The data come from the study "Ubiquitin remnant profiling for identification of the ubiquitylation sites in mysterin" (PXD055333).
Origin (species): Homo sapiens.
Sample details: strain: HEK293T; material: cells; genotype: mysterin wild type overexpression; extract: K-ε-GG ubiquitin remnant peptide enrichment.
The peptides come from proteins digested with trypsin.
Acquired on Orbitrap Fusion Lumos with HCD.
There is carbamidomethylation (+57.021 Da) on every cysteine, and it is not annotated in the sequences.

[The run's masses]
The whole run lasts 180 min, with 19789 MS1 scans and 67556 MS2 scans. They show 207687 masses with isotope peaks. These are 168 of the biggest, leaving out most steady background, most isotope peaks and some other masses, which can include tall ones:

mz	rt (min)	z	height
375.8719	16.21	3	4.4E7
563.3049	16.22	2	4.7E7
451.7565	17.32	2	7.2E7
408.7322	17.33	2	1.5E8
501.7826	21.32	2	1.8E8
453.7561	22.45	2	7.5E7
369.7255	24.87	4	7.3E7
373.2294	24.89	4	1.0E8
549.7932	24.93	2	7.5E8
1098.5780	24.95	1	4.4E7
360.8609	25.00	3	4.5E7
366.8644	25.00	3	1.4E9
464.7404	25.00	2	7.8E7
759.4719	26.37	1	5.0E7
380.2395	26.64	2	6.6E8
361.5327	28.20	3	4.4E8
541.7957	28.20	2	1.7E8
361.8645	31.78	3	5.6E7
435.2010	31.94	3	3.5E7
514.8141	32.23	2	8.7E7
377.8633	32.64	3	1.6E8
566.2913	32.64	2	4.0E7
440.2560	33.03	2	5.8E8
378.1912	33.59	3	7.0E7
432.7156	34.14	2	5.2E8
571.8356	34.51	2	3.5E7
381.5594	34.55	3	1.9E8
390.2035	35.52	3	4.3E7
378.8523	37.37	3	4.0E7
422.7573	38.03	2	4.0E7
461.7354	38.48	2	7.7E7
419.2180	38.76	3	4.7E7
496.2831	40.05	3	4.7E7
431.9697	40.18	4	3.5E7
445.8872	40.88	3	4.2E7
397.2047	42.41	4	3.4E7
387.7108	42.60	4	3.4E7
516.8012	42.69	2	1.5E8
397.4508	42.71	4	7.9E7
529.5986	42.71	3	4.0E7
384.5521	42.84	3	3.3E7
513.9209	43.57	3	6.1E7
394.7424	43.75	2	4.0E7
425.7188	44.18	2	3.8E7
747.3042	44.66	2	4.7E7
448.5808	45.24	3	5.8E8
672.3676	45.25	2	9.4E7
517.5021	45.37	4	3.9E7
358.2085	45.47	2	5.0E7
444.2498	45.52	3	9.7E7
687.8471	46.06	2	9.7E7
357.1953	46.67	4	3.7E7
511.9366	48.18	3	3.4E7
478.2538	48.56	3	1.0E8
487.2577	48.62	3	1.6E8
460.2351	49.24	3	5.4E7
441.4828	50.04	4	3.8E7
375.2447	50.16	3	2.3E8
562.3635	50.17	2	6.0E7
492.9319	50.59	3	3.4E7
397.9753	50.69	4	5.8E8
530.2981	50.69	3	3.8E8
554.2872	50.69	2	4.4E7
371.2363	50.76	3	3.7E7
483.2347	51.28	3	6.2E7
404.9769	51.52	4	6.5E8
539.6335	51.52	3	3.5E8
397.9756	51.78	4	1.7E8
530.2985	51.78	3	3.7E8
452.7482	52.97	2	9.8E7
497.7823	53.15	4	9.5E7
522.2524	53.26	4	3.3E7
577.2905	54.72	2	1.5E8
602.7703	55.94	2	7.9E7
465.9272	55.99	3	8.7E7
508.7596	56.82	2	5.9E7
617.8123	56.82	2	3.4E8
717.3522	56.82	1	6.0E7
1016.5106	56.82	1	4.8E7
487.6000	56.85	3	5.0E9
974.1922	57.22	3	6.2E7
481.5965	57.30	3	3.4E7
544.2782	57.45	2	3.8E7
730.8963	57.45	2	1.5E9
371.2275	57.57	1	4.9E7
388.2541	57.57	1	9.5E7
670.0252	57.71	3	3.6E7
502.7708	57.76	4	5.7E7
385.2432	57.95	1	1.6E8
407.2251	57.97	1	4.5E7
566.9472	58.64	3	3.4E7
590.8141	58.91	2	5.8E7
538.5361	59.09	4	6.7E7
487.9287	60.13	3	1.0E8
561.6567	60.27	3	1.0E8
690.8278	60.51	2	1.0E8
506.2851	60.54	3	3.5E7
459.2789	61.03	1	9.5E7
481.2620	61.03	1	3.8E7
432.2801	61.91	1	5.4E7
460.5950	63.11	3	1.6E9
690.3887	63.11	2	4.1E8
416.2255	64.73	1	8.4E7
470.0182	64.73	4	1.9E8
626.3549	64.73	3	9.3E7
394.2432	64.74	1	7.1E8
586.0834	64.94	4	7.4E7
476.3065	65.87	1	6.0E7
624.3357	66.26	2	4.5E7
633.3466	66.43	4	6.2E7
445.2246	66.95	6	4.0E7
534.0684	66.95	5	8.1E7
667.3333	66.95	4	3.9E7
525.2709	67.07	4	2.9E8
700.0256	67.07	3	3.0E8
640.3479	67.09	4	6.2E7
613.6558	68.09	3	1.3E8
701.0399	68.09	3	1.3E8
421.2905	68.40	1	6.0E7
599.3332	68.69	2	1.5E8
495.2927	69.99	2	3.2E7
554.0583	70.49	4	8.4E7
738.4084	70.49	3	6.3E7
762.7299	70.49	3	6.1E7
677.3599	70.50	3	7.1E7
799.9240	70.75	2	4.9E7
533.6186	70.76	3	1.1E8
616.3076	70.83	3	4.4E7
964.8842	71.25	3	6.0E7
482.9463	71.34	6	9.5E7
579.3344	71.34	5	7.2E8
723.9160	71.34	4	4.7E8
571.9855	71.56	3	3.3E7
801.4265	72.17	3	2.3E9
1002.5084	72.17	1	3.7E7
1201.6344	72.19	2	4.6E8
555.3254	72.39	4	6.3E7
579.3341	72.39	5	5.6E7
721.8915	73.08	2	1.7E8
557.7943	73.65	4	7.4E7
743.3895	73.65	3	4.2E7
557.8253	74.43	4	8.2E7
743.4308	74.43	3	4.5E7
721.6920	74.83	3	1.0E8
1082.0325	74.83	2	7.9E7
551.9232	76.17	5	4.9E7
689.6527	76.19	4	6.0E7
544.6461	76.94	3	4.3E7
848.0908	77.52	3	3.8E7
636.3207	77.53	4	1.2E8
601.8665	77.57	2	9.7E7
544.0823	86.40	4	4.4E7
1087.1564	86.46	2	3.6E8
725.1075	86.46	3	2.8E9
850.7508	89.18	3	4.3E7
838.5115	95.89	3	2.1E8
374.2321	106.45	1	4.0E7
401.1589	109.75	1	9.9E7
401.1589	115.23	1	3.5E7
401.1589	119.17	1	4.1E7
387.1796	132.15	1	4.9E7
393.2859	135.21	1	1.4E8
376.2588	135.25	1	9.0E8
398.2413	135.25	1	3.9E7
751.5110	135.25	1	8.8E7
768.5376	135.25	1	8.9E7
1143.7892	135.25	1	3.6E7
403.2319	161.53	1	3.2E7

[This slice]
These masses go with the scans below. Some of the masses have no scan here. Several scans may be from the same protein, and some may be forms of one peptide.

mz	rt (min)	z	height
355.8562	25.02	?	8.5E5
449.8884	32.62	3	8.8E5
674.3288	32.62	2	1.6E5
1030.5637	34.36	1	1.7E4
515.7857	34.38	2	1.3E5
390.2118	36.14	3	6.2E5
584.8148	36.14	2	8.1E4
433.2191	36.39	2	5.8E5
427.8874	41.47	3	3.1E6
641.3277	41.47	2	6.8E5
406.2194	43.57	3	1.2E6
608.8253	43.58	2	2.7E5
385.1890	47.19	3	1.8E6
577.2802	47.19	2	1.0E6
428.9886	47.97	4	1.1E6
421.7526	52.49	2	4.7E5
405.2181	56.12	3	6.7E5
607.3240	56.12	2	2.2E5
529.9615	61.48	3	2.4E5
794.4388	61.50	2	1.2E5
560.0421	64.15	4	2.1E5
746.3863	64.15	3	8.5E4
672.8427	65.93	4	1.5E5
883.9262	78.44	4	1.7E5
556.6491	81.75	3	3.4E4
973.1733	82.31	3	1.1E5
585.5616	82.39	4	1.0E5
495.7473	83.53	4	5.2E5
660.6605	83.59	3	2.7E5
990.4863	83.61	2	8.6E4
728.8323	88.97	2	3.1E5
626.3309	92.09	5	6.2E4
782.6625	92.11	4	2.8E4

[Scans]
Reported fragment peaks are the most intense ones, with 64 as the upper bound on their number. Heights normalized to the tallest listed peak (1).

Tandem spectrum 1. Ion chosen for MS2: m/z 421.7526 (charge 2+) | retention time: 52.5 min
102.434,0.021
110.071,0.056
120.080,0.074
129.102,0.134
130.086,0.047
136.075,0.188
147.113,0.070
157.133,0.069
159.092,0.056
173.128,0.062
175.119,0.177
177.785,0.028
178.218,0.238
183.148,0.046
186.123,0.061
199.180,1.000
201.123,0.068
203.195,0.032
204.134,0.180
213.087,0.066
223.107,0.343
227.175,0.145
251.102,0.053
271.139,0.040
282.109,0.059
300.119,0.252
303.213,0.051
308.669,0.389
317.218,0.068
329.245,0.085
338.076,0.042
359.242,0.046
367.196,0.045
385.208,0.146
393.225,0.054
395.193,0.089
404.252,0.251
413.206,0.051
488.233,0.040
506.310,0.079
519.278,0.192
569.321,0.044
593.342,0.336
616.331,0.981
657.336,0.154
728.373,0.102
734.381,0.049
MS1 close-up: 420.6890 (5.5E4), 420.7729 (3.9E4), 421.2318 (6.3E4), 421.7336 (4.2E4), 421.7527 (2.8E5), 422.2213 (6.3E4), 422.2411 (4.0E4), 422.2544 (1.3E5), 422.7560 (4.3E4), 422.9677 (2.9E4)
What it could be:
* LIPDSIGK (confident, 99%)
What each peak is: 147.113: y1 | 204.134: y2 | 317.218: y3 | 404.252: y4 | 519.278: y5 | 616.331: y6 | 308.669: y6(2+) | 227.175: b2 | 129.102: y1-H2O | 130.086: y1-NH3 | 186.123: y2-H2O | 199.180: a2 | 173.128: int(SI-CO) | 201.123: int(SI) | 213.087: int(PD) | 282.109: int(PDS-H2O) | 300.119: int(PDS) | 413.206: int(IPDS)

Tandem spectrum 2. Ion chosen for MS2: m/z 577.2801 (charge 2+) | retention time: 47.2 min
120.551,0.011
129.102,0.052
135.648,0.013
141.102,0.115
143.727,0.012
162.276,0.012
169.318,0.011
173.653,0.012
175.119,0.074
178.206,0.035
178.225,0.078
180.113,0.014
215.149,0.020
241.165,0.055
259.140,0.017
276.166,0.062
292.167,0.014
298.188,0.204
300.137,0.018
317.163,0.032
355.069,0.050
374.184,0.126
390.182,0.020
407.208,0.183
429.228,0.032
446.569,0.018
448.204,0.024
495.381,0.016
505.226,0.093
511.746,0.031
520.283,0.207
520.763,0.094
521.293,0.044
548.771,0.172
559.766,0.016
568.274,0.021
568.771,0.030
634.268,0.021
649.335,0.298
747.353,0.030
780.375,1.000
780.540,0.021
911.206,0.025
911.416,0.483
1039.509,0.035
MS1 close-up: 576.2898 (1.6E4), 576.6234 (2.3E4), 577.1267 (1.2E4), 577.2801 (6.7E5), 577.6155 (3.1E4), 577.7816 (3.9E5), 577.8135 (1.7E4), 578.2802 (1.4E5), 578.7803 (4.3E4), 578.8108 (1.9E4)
What it could be:
* K(gg)MMEIMTR (confident, 99%)
What each peak is: 175.119: y1 | 276.166: y2 | 407.208: y3 | 649.335: y5 | 780.375: y6 | 911.416: y7 | 374.184: b2 | 505.226: b3 | 634.268: b4 | 747.353: b5 | 259.140: y2-NH3 | 390.182: y3-NH3 | 215.149: a1 | 568.274: prec-H2O(2+) | 568.771: prec-NH3(2+)

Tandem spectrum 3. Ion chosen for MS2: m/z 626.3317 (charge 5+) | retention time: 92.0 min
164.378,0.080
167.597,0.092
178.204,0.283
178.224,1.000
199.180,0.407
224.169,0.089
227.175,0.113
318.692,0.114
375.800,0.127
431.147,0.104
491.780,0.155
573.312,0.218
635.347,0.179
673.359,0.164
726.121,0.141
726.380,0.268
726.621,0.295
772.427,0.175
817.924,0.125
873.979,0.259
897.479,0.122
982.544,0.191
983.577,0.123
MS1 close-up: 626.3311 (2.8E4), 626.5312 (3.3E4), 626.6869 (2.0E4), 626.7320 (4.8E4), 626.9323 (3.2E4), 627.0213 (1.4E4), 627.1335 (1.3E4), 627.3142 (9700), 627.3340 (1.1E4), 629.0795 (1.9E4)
What it could be:
* LIPDSIGK(gg)DIEKACQSIYPLHDVFVR (doubtful, 30%)
* LIPDSIGKDIEK(gg)ACQSIYPLHDVFVR (doubtful, 30%)
The fragments leave the site open.
What each peak is (top candidate): 635.347: y5 | 982.544: y8 | 491.780: y8(2+) | 573.312: y9(2+) | 673.359: y11(2+) | 227.175: b2 | 199.180: a2

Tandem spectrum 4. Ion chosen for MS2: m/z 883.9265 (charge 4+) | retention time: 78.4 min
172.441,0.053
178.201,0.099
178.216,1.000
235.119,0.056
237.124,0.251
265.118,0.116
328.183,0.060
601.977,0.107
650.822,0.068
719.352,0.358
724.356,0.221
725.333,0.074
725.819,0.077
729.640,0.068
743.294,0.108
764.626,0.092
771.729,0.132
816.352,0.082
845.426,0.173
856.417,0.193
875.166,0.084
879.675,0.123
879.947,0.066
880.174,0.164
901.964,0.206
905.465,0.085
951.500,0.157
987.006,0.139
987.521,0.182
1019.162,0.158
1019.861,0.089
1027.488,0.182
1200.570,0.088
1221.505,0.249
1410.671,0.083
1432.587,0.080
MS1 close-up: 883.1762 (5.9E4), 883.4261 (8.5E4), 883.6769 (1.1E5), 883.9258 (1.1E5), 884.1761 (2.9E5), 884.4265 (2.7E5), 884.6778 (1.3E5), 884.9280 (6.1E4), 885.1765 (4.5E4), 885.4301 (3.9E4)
What it could be:
* TYVDPHTYEDPNQAVLK(gg)FTTEIHPSCVTR (fairly confident, 90%)
What each peak is: 719.352: y6 | 856.417: y7 | 650.822: y11(2+) | 724.356: y12(2+) | 845.426: y13(2+) | 901.964: y14(2+) | 951.500: y15(2+) | 987.006: y16(2+) | 1410.671: y23(2+) | 265.118: b2 | 1221.505: b10 | 1432.587: b12 | 816.352: b14(2+) | 237.124: a2 | 879.675: prec-NH3(4+) | 235.119: int(PH)

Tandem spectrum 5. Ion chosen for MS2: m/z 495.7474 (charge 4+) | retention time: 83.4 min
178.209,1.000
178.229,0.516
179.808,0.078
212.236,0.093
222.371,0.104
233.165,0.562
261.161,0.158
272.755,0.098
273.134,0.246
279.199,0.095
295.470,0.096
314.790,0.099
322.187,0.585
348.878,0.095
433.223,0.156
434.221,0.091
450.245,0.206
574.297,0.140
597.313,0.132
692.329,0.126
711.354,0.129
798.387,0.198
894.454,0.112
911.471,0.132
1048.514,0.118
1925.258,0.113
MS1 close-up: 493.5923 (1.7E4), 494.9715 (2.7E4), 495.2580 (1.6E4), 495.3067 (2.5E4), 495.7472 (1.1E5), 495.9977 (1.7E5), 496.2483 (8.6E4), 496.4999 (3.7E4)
What it could be:
* FINWFSHHLSNFQFR (confident, 99%)
What each peak is: 322.187: y2 | 450.245: y3 | 597.313: y4 | 711.354: y5 | 798.387: y6 | 911.471: y7 | 261.161: b2 | 692.329: b11(2+) | 433.223: y3-NH3 | 894.454: y7-NH3 | 233.165: a2

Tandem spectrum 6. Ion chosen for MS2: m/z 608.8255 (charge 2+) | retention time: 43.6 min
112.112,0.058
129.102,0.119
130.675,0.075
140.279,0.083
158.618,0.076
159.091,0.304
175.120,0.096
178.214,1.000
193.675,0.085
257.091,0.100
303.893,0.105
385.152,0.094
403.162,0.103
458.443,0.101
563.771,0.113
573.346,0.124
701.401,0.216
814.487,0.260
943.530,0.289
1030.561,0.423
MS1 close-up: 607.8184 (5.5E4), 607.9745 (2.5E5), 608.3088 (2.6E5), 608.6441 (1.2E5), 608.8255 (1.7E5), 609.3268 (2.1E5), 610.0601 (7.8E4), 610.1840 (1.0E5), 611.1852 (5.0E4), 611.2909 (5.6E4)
What it could be:
* WSEIQK(gg)GVR (confident, 99%)
What each peak is: 175.120: y1 | 573.346: y4 | 701.401: y5 | 814.487: y6 | 943.530: y7 | 1030.561: y8 | 403.162: b3 | 385.152: b3-H2O | 159.091: imm(W)

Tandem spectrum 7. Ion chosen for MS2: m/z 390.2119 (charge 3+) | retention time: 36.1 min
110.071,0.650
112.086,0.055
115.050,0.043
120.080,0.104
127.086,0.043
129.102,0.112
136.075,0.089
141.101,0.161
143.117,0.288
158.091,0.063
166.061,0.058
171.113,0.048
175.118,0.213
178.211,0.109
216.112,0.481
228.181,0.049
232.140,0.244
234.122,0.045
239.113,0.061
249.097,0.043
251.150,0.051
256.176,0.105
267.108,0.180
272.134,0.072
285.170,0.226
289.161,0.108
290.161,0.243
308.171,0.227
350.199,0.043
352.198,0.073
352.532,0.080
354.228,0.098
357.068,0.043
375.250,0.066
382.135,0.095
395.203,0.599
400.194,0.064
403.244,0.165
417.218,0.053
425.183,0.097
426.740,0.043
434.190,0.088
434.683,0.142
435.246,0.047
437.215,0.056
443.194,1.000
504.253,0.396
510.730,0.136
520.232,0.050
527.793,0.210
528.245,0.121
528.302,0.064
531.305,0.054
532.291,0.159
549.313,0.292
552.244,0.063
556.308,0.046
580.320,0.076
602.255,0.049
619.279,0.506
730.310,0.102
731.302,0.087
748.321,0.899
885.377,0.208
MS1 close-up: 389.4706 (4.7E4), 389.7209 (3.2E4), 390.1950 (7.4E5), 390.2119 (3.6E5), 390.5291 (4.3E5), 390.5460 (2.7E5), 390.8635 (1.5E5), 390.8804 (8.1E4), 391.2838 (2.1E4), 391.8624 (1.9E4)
What it could be:
* RVFEK(gg)YGR (confident, 99%)
What each peak is: 175.118: y1 | 232.140: y2 | 395.203: y3 | 256.176: b2 | 403.244: b3 | 532.291: b4 | 158.091: y1-NH3 | 120.080: b2-NH3(2+) | 228.181: a2 | 375.250: a3 | 112.086: imm(R-NH3) | 136.075: imm(Y)
Likely co-fragmented peptide: LGIHEDSQNR, charge 3, m/z 390.19; its peaks: 171.113: b2 | 289.161: y2 | 417.218: y3 | 504.253: y4 | 619.279: y5 | 748.321: y6 | 885.377: y7

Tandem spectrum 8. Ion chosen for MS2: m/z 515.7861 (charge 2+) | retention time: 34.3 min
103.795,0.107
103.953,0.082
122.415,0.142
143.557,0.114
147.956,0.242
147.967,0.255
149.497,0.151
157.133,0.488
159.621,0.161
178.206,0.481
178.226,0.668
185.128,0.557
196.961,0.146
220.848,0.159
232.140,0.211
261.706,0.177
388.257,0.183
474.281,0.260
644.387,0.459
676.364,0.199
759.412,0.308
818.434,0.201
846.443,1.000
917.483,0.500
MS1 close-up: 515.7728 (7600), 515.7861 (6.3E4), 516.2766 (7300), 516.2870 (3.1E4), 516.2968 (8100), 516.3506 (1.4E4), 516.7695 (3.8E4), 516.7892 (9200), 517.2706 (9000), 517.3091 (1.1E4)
What it could be:
* IASDGLK(gg)GR (confident, 99%)
What each peak is: 232.140: y2 | 474.281: y3 | 644.387: y5 | 759.412: y6 | 846.443: y7 | 917.483: y8 | 185.128: b2 | 157.133: a2

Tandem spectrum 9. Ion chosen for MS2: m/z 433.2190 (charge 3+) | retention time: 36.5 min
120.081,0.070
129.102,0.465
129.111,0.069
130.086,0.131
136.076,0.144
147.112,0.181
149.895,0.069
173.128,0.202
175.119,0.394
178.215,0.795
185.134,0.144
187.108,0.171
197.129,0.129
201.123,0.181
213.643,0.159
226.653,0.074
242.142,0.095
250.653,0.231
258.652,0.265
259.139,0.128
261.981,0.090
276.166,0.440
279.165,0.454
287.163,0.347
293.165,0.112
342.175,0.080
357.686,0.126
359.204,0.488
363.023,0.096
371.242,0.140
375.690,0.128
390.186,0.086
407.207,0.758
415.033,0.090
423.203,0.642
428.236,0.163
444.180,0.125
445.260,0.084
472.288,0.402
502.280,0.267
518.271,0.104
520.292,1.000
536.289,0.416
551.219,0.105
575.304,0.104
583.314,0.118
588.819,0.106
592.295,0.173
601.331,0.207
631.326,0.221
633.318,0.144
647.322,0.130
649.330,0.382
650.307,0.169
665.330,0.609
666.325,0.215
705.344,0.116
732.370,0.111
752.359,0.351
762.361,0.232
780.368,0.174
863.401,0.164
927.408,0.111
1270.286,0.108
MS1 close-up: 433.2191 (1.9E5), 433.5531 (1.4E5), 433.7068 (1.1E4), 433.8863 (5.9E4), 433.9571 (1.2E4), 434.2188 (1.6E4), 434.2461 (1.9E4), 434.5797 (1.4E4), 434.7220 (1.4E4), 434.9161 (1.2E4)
What it could be:
* KK(gg)MMEIM(ox)TR (leaning, 80%)
* K(gg)KMMEIM(ox)TR (doubtful, 10%)
* KK(gg)M(ox)MEIMTR (doubtful, 5%)
The fragments leave the site open.
What each peak is (top candidate): 175.119: y1 | 276.166: y2 | 423.203: y3 | 536.289: y4 | 665.330: y5 | 927.408: y7 | 371.242: b2 | 502.280: b3 | 633.318: b4 | 762.361: b5 | 259.139: y2-NH3 | 359.204: y3-CH4SO | 472.288: y4-CH4SO | 518.271: y4-H2O | 601.331: y5-CH4SO | 647.322: y5-H2O | 732.370: y6-CH4SO

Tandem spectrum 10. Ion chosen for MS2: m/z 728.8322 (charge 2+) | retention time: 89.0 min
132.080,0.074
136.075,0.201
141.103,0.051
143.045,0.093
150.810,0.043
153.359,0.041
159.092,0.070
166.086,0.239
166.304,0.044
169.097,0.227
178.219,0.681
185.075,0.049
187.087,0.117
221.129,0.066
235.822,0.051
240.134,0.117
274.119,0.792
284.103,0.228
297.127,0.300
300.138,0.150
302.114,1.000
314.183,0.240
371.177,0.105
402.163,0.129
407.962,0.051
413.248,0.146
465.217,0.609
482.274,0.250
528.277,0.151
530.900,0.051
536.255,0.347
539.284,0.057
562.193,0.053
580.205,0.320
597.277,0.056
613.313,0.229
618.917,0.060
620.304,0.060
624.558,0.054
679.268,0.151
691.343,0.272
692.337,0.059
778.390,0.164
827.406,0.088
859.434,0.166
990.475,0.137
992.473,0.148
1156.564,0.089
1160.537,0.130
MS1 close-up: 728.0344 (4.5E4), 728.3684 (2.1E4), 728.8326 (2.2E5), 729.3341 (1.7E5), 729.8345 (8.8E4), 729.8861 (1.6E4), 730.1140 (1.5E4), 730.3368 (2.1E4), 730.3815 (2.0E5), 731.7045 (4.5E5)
What it could be:
* DWYDVK(gg)APAMF (confident, 99%)
What each peak is: 166.086: y1 | 297.127: y2 | 465.217: y4 | 536.255: y5 | 778.390: y6 | 302.114: b2 | 580.205: b4 | 679.268: b5 | 1160.537: b9 | 284.103: b2-H2O | 562.193: b4-H2O | 274.119: a2 | 141.103: int(AP-CO) | 169.097: int(AP) | 240.134: int(APA) | 300.138: int(PAM) | 314.183: int(K(gg)A) | 371.177: int(APAM) | 413.248: int(VK(gg)A) | 482.274: int(K(gg)APA) | 528.277: int(DVK(gg)A) | 620.304: int(YDVK(gg)) | 136.075: imm(Y) | 159.092: imm(W)

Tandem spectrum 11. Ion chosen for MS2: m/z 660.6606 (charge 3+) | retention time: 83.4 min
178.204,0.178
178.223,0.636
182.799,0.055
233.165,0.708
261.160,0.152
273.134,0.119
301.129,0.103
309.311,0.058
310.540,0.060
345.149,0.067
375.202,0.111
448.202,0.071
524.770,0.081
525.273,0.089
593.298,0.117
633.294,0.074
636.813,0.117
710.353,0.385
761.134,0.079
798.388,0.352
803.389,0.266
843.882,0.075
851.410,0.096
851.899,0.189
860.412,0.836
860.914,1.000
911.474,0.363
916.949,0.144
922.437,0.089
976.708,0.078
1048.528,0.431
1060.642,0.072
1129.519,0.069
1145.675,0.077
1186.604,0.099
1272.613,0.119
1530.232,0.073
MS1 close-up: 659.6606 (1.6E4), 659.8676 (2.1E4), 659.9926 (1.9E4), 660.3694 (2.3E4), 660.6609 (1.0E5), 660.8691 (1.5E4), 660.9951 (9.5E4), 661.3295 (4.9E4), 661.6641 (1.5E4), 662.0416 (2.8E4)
Same neutral mass as scan 5, in a different charge state and at about the same time. The peaks in common include scan 5's b2, y6 and y7.
What it could be:
* FINWFSHHLSNFQFR (confident, 99%)
What each peak is: 798.388: y6 | 911.474: y7 | 1048.528: y8 | 524.770: y8(2+) | 593.298: y9(2+) | 1272.613: y10 | 636.813: y10(2+) | 710.353: y11(2+) | 803.389: y12(2+) | 860.412: y13(2+) | 916.949: y14(2+) | 261.160: b2 | 375.202: b3 | 851.410: y13-H2O(2+) | 851.899: y13-NH3(2+) | 233.165: a2 | 273.134: int(NW-CO) | 301.129: int(NW) | 525.273: y8(2+) iso1 | 860.914: y13(2+) iso1

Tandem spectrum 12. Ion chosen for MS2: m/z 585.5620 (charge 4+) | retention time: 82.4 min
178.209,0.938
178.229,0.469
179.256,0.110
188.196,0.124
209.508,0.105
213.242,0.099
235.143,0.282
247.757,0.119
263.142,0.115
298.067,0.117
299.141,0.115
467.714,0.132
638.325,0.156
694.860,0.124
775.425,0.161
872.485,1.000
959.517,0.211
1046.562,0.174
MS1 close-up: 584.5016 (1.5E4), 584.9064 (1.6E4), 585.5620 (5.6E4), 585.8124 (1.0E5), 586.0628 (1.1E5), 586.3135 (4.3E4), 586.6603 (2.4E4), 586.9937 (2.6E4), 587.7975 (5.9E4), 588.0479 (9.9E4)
What it could be:
* YVASYLLAALGGNSSPSAK(gg)DIK (tentative, 55%)
What each peak is: 775.425: y6 | 872.485: y7 | 959.517: y8 | 1046.562: y9 | 263.142: b2 | 235.143: a2

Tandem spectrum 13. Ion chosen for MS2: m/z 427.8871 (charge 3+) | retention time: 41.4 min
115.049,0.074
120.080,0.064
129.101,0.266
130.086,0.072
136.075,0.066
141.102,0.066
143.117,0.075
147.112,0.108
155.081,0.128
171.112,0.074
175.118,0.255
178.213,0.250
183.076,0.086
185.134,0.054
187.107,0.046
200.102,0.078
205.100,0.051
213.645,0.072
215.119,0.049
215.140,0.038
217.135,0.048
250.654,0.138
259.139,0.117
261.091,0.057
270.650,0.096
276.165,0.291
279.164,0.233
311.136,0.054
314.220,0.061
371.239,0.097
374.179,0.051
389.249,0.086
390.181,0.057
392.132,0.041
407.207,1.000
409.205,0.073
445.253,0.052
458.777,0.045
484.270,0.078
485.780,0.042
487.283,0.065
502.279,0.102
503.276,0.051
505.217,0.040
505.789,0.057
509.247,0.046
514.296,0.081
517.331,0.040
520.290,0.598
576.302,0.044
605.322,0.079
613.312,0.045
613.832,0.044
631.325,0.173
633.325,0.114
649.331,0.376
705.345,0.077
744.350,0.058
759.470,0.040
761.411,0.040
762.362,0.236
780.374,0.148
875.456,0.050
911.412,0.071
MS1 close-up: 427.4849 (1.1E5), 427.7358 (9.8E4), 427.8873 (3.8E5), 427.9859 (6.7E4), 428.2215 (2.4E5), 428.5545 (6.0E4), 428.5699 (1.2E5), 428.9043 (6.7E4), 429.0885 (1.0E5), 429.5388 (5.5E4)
Relative to scan 2, this peptide measures about 128.09 Da heavier. The peaks in common include that scan's y1, y2, y3, y5, y6 and y7. Moved by the same mass: scan 2's b2 to 502.279 (b3 here), b3 to 633.325 (b4 here), b4 to 762.362 (b5 here).
What it could be:
* KK(gg)MMEIMTR (fairly confident, 90%)
* K(gg)KMMEIMTR (doubtful, 5%)
The fragments leave the site open.
What each peak is (top candidate): 175.118: y1 | 276.165: y2 | 407.207: y3 | 520.290: y4 | 649.331: y5 | 780.374: y6 | 911.412: y7 | 371.239: b2 | 502.279: b3 | 633.325: b4 | 762.362: b5 | 259.139: y2-NH3 | 390.181: y3-NH3 | 631.325: y5-H2O | 484.270: b3-H2O | 744.350: b5-H2O | 605.322: a4 | 261.091: int(ME) | 392.132: int(MME) | 505.217: int(MMEI)

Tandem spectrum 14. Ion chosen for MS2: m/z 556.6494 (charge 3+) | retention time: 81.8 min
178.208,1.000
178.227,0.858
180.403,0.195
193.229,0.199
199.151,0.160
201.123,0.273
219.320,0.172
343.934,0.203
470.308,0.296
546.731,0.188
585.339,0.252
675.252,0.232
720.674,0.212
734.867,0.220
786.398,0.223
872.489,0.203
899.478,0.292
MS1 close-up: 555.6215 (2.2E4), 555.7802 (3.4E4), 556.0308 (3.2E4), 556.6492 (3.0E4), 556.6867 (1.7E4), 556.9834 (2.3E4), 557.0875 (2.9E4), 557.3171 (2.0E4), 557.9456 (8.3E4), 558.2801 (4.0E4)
What it could be:
* K(gg)LDVTDLLADPVVR (fairly confident, 90%)
What each peak is: 470.308: y4 | 585.339: y5 | 786.398: b6 | 899.478: b7

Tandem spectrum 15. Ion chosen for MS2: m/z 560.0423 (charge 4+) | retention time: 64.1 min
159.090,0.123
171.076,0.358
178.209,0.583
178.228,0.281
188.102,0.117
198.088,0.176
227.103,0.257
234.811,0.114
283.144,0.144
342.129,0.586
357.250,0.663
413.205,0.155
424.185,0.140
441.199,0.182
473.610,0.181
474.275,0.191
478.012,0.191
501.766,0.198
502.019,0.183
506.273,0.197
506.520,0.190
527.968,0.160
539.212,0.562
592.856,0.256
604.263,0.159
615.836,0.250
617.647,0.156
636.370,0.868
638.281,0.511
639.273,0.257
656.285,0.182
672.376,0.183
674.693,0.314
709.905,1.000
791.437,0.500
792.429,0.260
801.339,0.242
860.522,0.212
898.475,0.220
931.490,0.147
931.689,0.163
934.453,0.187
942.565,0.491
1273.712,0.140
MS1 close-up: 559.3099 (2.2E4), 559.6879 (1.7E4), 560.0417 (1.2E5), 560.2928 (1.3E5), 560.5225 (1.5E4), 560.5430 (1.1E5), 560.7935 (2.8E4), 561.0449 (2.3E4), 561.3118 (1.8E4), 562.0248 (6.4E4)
What it could be:
* QSPEDVYFSK(gg)SEQLKPLK (fairly confident, 90%)
What each peak is: 357.250: y3 | 942.565: y8 | 592.856: y9(2+) | 636.370: y10(2+) | 709.905: y11(2+) | 473.610: y11(3+) | 791.437: y12(2+) | 527.968: y12(3+) | 898.475: y14(2+) | 674.693: y16(3+) | 506.273: y16(4+) | 656.285: b6 | 198.088: b2-H2O | 424.185: b4-H2O | 539.212: b5-H2O | 638.281: b6-H2O | 639.273: b6-NH3 | 801.339: b7-H2O | 188.102: a2 | 227.103: int(PE) | 342.129: int(PED) | 441.199: int(PEDV) | 604.263: int(PEDVY) | 506.520: y16(4+) iso1

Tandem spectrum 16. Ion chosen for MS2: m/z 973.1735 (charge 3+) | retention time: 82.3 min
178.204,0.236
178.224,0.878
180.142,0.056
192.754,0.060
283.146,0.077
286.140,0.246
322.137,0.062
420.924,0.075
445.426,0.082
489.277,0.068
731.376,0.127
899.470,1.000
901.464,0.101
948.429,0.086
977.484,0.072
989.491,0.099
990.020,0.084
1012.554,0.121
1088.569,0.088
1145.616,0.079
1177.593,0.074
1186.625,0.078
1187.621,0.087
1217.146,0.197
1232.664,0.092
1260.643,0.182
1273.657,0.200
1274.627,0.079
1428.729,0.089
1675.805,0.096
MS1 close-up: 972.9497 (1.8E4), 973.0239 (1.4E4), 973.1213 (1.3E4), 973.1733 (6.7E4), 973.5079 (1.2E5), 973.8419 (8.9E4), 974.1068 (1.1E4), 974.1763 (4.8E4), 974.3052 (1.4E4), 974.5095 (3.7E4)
What it could be:
* GLDLSSGLVVTSLCK(gg)SSSLPASQNNLR (fairly confident, 90%)
What each peak is: 731.376: y6 | 899.470: y8 | 1012.554: y9 | 1186.625: y11 | 1273.657: y12 | 1675.805: y14 | 286.140: b3 | 901.464: b17-NH3(2+) | 1187.621: y11 iso1

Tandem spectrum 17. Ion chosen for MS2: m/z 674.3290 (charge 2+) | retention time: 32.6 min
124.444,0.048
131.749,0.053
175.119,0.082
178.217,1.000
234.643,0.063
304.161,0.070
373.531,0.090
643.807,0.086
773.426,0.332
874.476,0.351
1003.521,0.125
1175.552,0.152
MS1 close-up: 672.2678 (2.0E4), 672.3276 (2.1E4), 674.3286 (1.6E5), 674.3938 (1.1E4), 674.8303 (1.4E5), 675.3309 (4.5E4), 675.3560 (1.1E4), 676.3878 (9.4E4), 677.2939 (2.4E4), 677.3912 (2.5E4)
What it could be:
* ATGDETGAK(gg)VER (confident, 99%)
What each peak is: 175.119: y1 | 304.161: y2 | 773.426: y6 | 874.476: y7 | 1003.521: y8

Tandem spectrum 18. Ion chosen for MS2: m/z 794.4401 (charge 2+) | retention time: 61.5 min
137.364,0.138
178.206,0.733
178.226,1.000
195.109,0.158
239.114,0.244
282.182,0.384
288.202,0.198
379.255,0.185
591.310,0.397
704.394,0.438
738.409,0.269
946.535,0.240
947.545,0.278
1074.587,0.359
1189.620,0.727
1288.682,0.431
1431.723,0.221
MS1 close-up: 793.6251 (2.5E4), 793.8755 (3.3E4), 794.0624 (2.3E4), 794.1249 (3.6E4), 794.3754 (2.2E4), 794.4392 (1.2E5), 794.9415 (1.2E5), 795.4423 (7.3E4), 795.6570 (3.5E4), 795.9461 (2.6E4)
What it could be:
* LSVVDQK(gg)LSSEIR (confident, 99%)
What each peak is: 288.202: y2 | 591.310: y5 | 704.394: y6 | 946.535: y7 | 1074.587: y8 | 1189.620: y9 | 1288.682: y10 | 282.182: b3-H2O | 947.545: y7 iso1

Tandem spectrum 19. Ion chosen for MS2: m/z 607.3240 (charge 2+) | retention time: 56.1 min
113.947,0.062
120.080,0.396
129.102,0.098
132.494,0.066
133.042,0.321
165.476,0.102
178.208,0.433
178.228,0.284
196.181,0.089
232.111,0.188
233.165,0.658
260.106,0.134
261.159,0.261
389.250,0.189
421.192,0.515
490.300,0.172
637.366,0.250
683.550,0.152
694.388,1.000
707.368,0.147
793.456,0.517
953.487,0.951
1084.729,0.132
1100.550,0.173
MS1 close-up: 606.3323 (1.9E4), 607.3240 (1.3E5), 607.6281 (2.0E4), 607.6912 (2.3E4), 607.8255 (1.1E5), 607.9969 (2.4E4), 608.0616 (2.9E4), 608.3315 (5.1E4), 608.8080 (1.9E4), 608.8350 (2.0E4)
What it could be:
* LFCVGFTK(gg)K (confident, 99%)
What each peak is: 389.250: y2 | 490.300: y3 | 637.366: y4 | 694.388: y5 | 793.456: y6 | 953.487: y7 | 1100.550: y8 | 261.159: b2 | 421.192: b3 | 129.102: y1-H2O | 233.165: a2 | 232.111: int(CV-CO) | 260.106: int(CV) | 120.080: imm(F) | 133.042: imm(C(cam))

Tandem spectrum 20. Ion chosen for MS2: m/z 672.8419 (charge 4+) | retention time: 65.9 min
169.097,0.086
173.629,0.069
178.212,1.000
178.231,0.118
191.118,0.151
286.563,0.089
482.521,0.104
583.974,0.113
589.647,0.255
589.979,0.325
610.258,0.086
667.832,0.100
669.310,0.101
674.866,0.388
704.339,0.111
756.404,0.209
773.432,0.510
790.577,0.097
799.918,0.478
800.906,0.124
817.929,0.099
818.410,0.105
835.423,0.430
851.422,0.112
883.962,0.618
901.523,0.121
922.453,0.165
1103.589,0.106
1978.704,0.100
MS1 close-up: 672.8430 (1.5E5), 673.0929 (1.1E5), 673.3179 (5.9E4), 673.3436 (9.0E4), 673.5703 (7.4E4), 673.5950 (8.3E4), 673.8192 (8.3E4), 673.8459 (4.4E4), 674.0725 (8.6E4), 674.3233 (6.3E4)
What it could be:
* AFTK(gg)MASAPASYGSTTTKPMGLLSR (fairly confident, 90%)
What each peak is: 773.432: y7 | 901.523: y8 | 674.866: y13(2+) | 756.404: y14(2+) | 799.918: y15(2+) | 835.423: y16(2+) | 883.962: y17(2+) | 589.647: y17(3+) | 851.422: b7 | 922.453: b8 | 191.118: a2 | 169.097: int(AP) | 589.979: y17(3+) iso1

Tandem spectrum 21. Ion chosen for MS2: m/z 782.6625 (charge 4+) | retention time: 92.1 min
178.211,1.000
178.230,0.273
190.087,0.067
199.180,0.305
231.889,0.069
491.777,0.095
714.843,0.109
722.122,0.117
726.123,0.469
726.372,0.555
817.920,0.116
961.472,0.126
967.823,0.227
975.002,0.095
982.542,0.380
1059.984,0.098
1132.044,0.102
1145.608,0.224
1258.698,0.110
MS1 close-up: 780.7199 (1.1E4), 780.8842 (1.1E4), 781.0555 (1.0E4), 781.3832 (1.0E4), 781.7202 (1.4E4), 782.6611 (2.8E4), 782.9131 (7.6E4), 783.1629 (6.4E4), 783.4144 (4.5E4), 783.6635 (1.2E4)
What it could be:
* LIPDSIGK(gg)DIEKACQSIYPLHDVFVR (doubtful, 30%)
* LIPDSIGKDIEK(gg)ACQSIYPLHDVFVR (doubtful, 30%)
The fragments leave the site open.
What each peak is (top candidate): 982.542: y8 | 491.777: y8(2+) | 1145.608: y9 | 1258.698: y10 | 967.823: y24(3+) | 726.123: y24(4+) | 199.180: a2 | 726.372: y24(4+) iso1

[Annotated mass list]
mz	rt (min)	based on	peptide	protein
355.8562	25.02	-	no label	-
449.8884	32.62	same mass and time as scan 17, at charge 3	ATGDETGAK(gg)VER	RPS3A
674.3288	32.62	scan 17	ATGDETGAK(gg)VER	RPS3A
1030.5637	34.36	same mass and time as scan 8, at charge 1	IASDGLK(gg)GR	RPS3A
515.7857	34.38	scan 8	IASDGLK(gg)GR	RPS3A
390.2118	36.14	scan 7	RVFEK(gg)YGR	SRSF2 (or a close relative)
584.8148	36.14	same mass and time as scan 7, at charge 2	RVFEK(gg)YGR	SRSF2 (or a close relative)
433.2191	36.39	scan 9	KK(gg)MMEIM(ox)TR (site uncertain)	RPS3A
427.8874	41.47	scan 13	KK(gg)MMEIMTR (site uncertain)	RPS3A
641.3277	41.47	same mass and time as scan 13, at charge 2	KK(gg)MMEIMTR (site uncertain)	RPS3A
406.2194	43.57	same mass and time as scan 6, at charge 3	WSEIQK(gg)GVR	CMAS
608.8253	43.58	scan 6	WSEIQK(gg)GVR	CMAS
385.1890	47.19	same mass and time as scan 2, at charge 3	K(gg)MMEIMTR	RPS3A
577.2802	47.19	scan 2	K(gg)MMEIMTR	RPS3A
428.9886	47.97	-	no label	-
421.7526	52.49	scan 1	LIPDSIGK	RPS3A
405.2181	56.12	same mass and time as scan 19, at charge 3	LFCVGFTK(gg)K	RPS3A
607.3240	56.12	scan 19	LFCVGFTK(gg)K	RPS3A
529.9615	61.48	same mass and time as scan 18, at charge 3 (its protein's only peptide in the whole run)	LSVVDQK(gg)LSSEIR	UTP3 (rests on one peptide)
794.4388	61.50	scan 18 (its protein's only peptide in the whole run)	LSVVDQK(gg)LSSEIR	UTP3 (rests on one peptide)
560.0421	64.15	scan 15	QSPEDVYFSK(gg)SEQLKPLK	EPHA2
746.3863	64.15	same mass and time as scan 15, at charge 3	QSPEDVYFSK(gg)SEQLKPLK	EPHA2
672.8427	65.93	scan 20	AFTK(gg)MASAPASYGSTTTKPMGLLSR	SCFD1
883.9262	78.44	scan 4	TYVDPHTYEDPNQAVLK(gg)FTTEIHPSCVTR	EPHA2
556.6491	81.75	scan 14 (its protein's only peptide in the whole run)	K(gg)LDVTDLLADPVVR	SCD5 (rests on one peptide)
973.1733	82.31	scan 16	GLDLSSGLVVTSLCK(gg)SSSLPASQNNLR	ARL2BP
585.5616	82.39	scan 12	YVASYLLAALGGNSSPSAK(gg)DIK (uncertain)	RPLP2, if the peptide is right
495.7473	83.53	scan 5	FINWFSHHLSNFQFR	NCBP1
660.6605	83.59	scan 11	FINWFSHHLSNFQFR	NCBP1
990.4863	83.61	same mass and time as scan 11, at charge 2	FINWFSHHLSNFQFR	NCBP1
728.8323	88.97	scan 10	DWYDVK(gg)APAMF	RPS3A
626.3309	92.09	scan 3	LIPDSIGK(gg)DIEKACQSIYPLHDVFVR (only a guess)	RPS3A, if the peptide is right
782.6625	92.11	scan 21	LIPDSIGK(gg)DIEKACQSIYPLHDVFVR (only a guess)	RPS3A, if the peptide is right

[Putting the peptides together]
- Scans 1, 2, 8, 9, 10, 13, 17 and 19: 7 peptides of Small ribosomal subunit protein eS1 (RPS3A, P61247). These scans cover residues 29-39, 57-65, 137-145, 166-174, 188-195 and 241-252 of its 264 residues. Scans 3 and 21 may belong here too.
- Scans 4 and 15: 2 peptides of Ephrin type-A receptor 2 (EPHA2, P29317). These scans cover residues 569-615 of its 976 residues.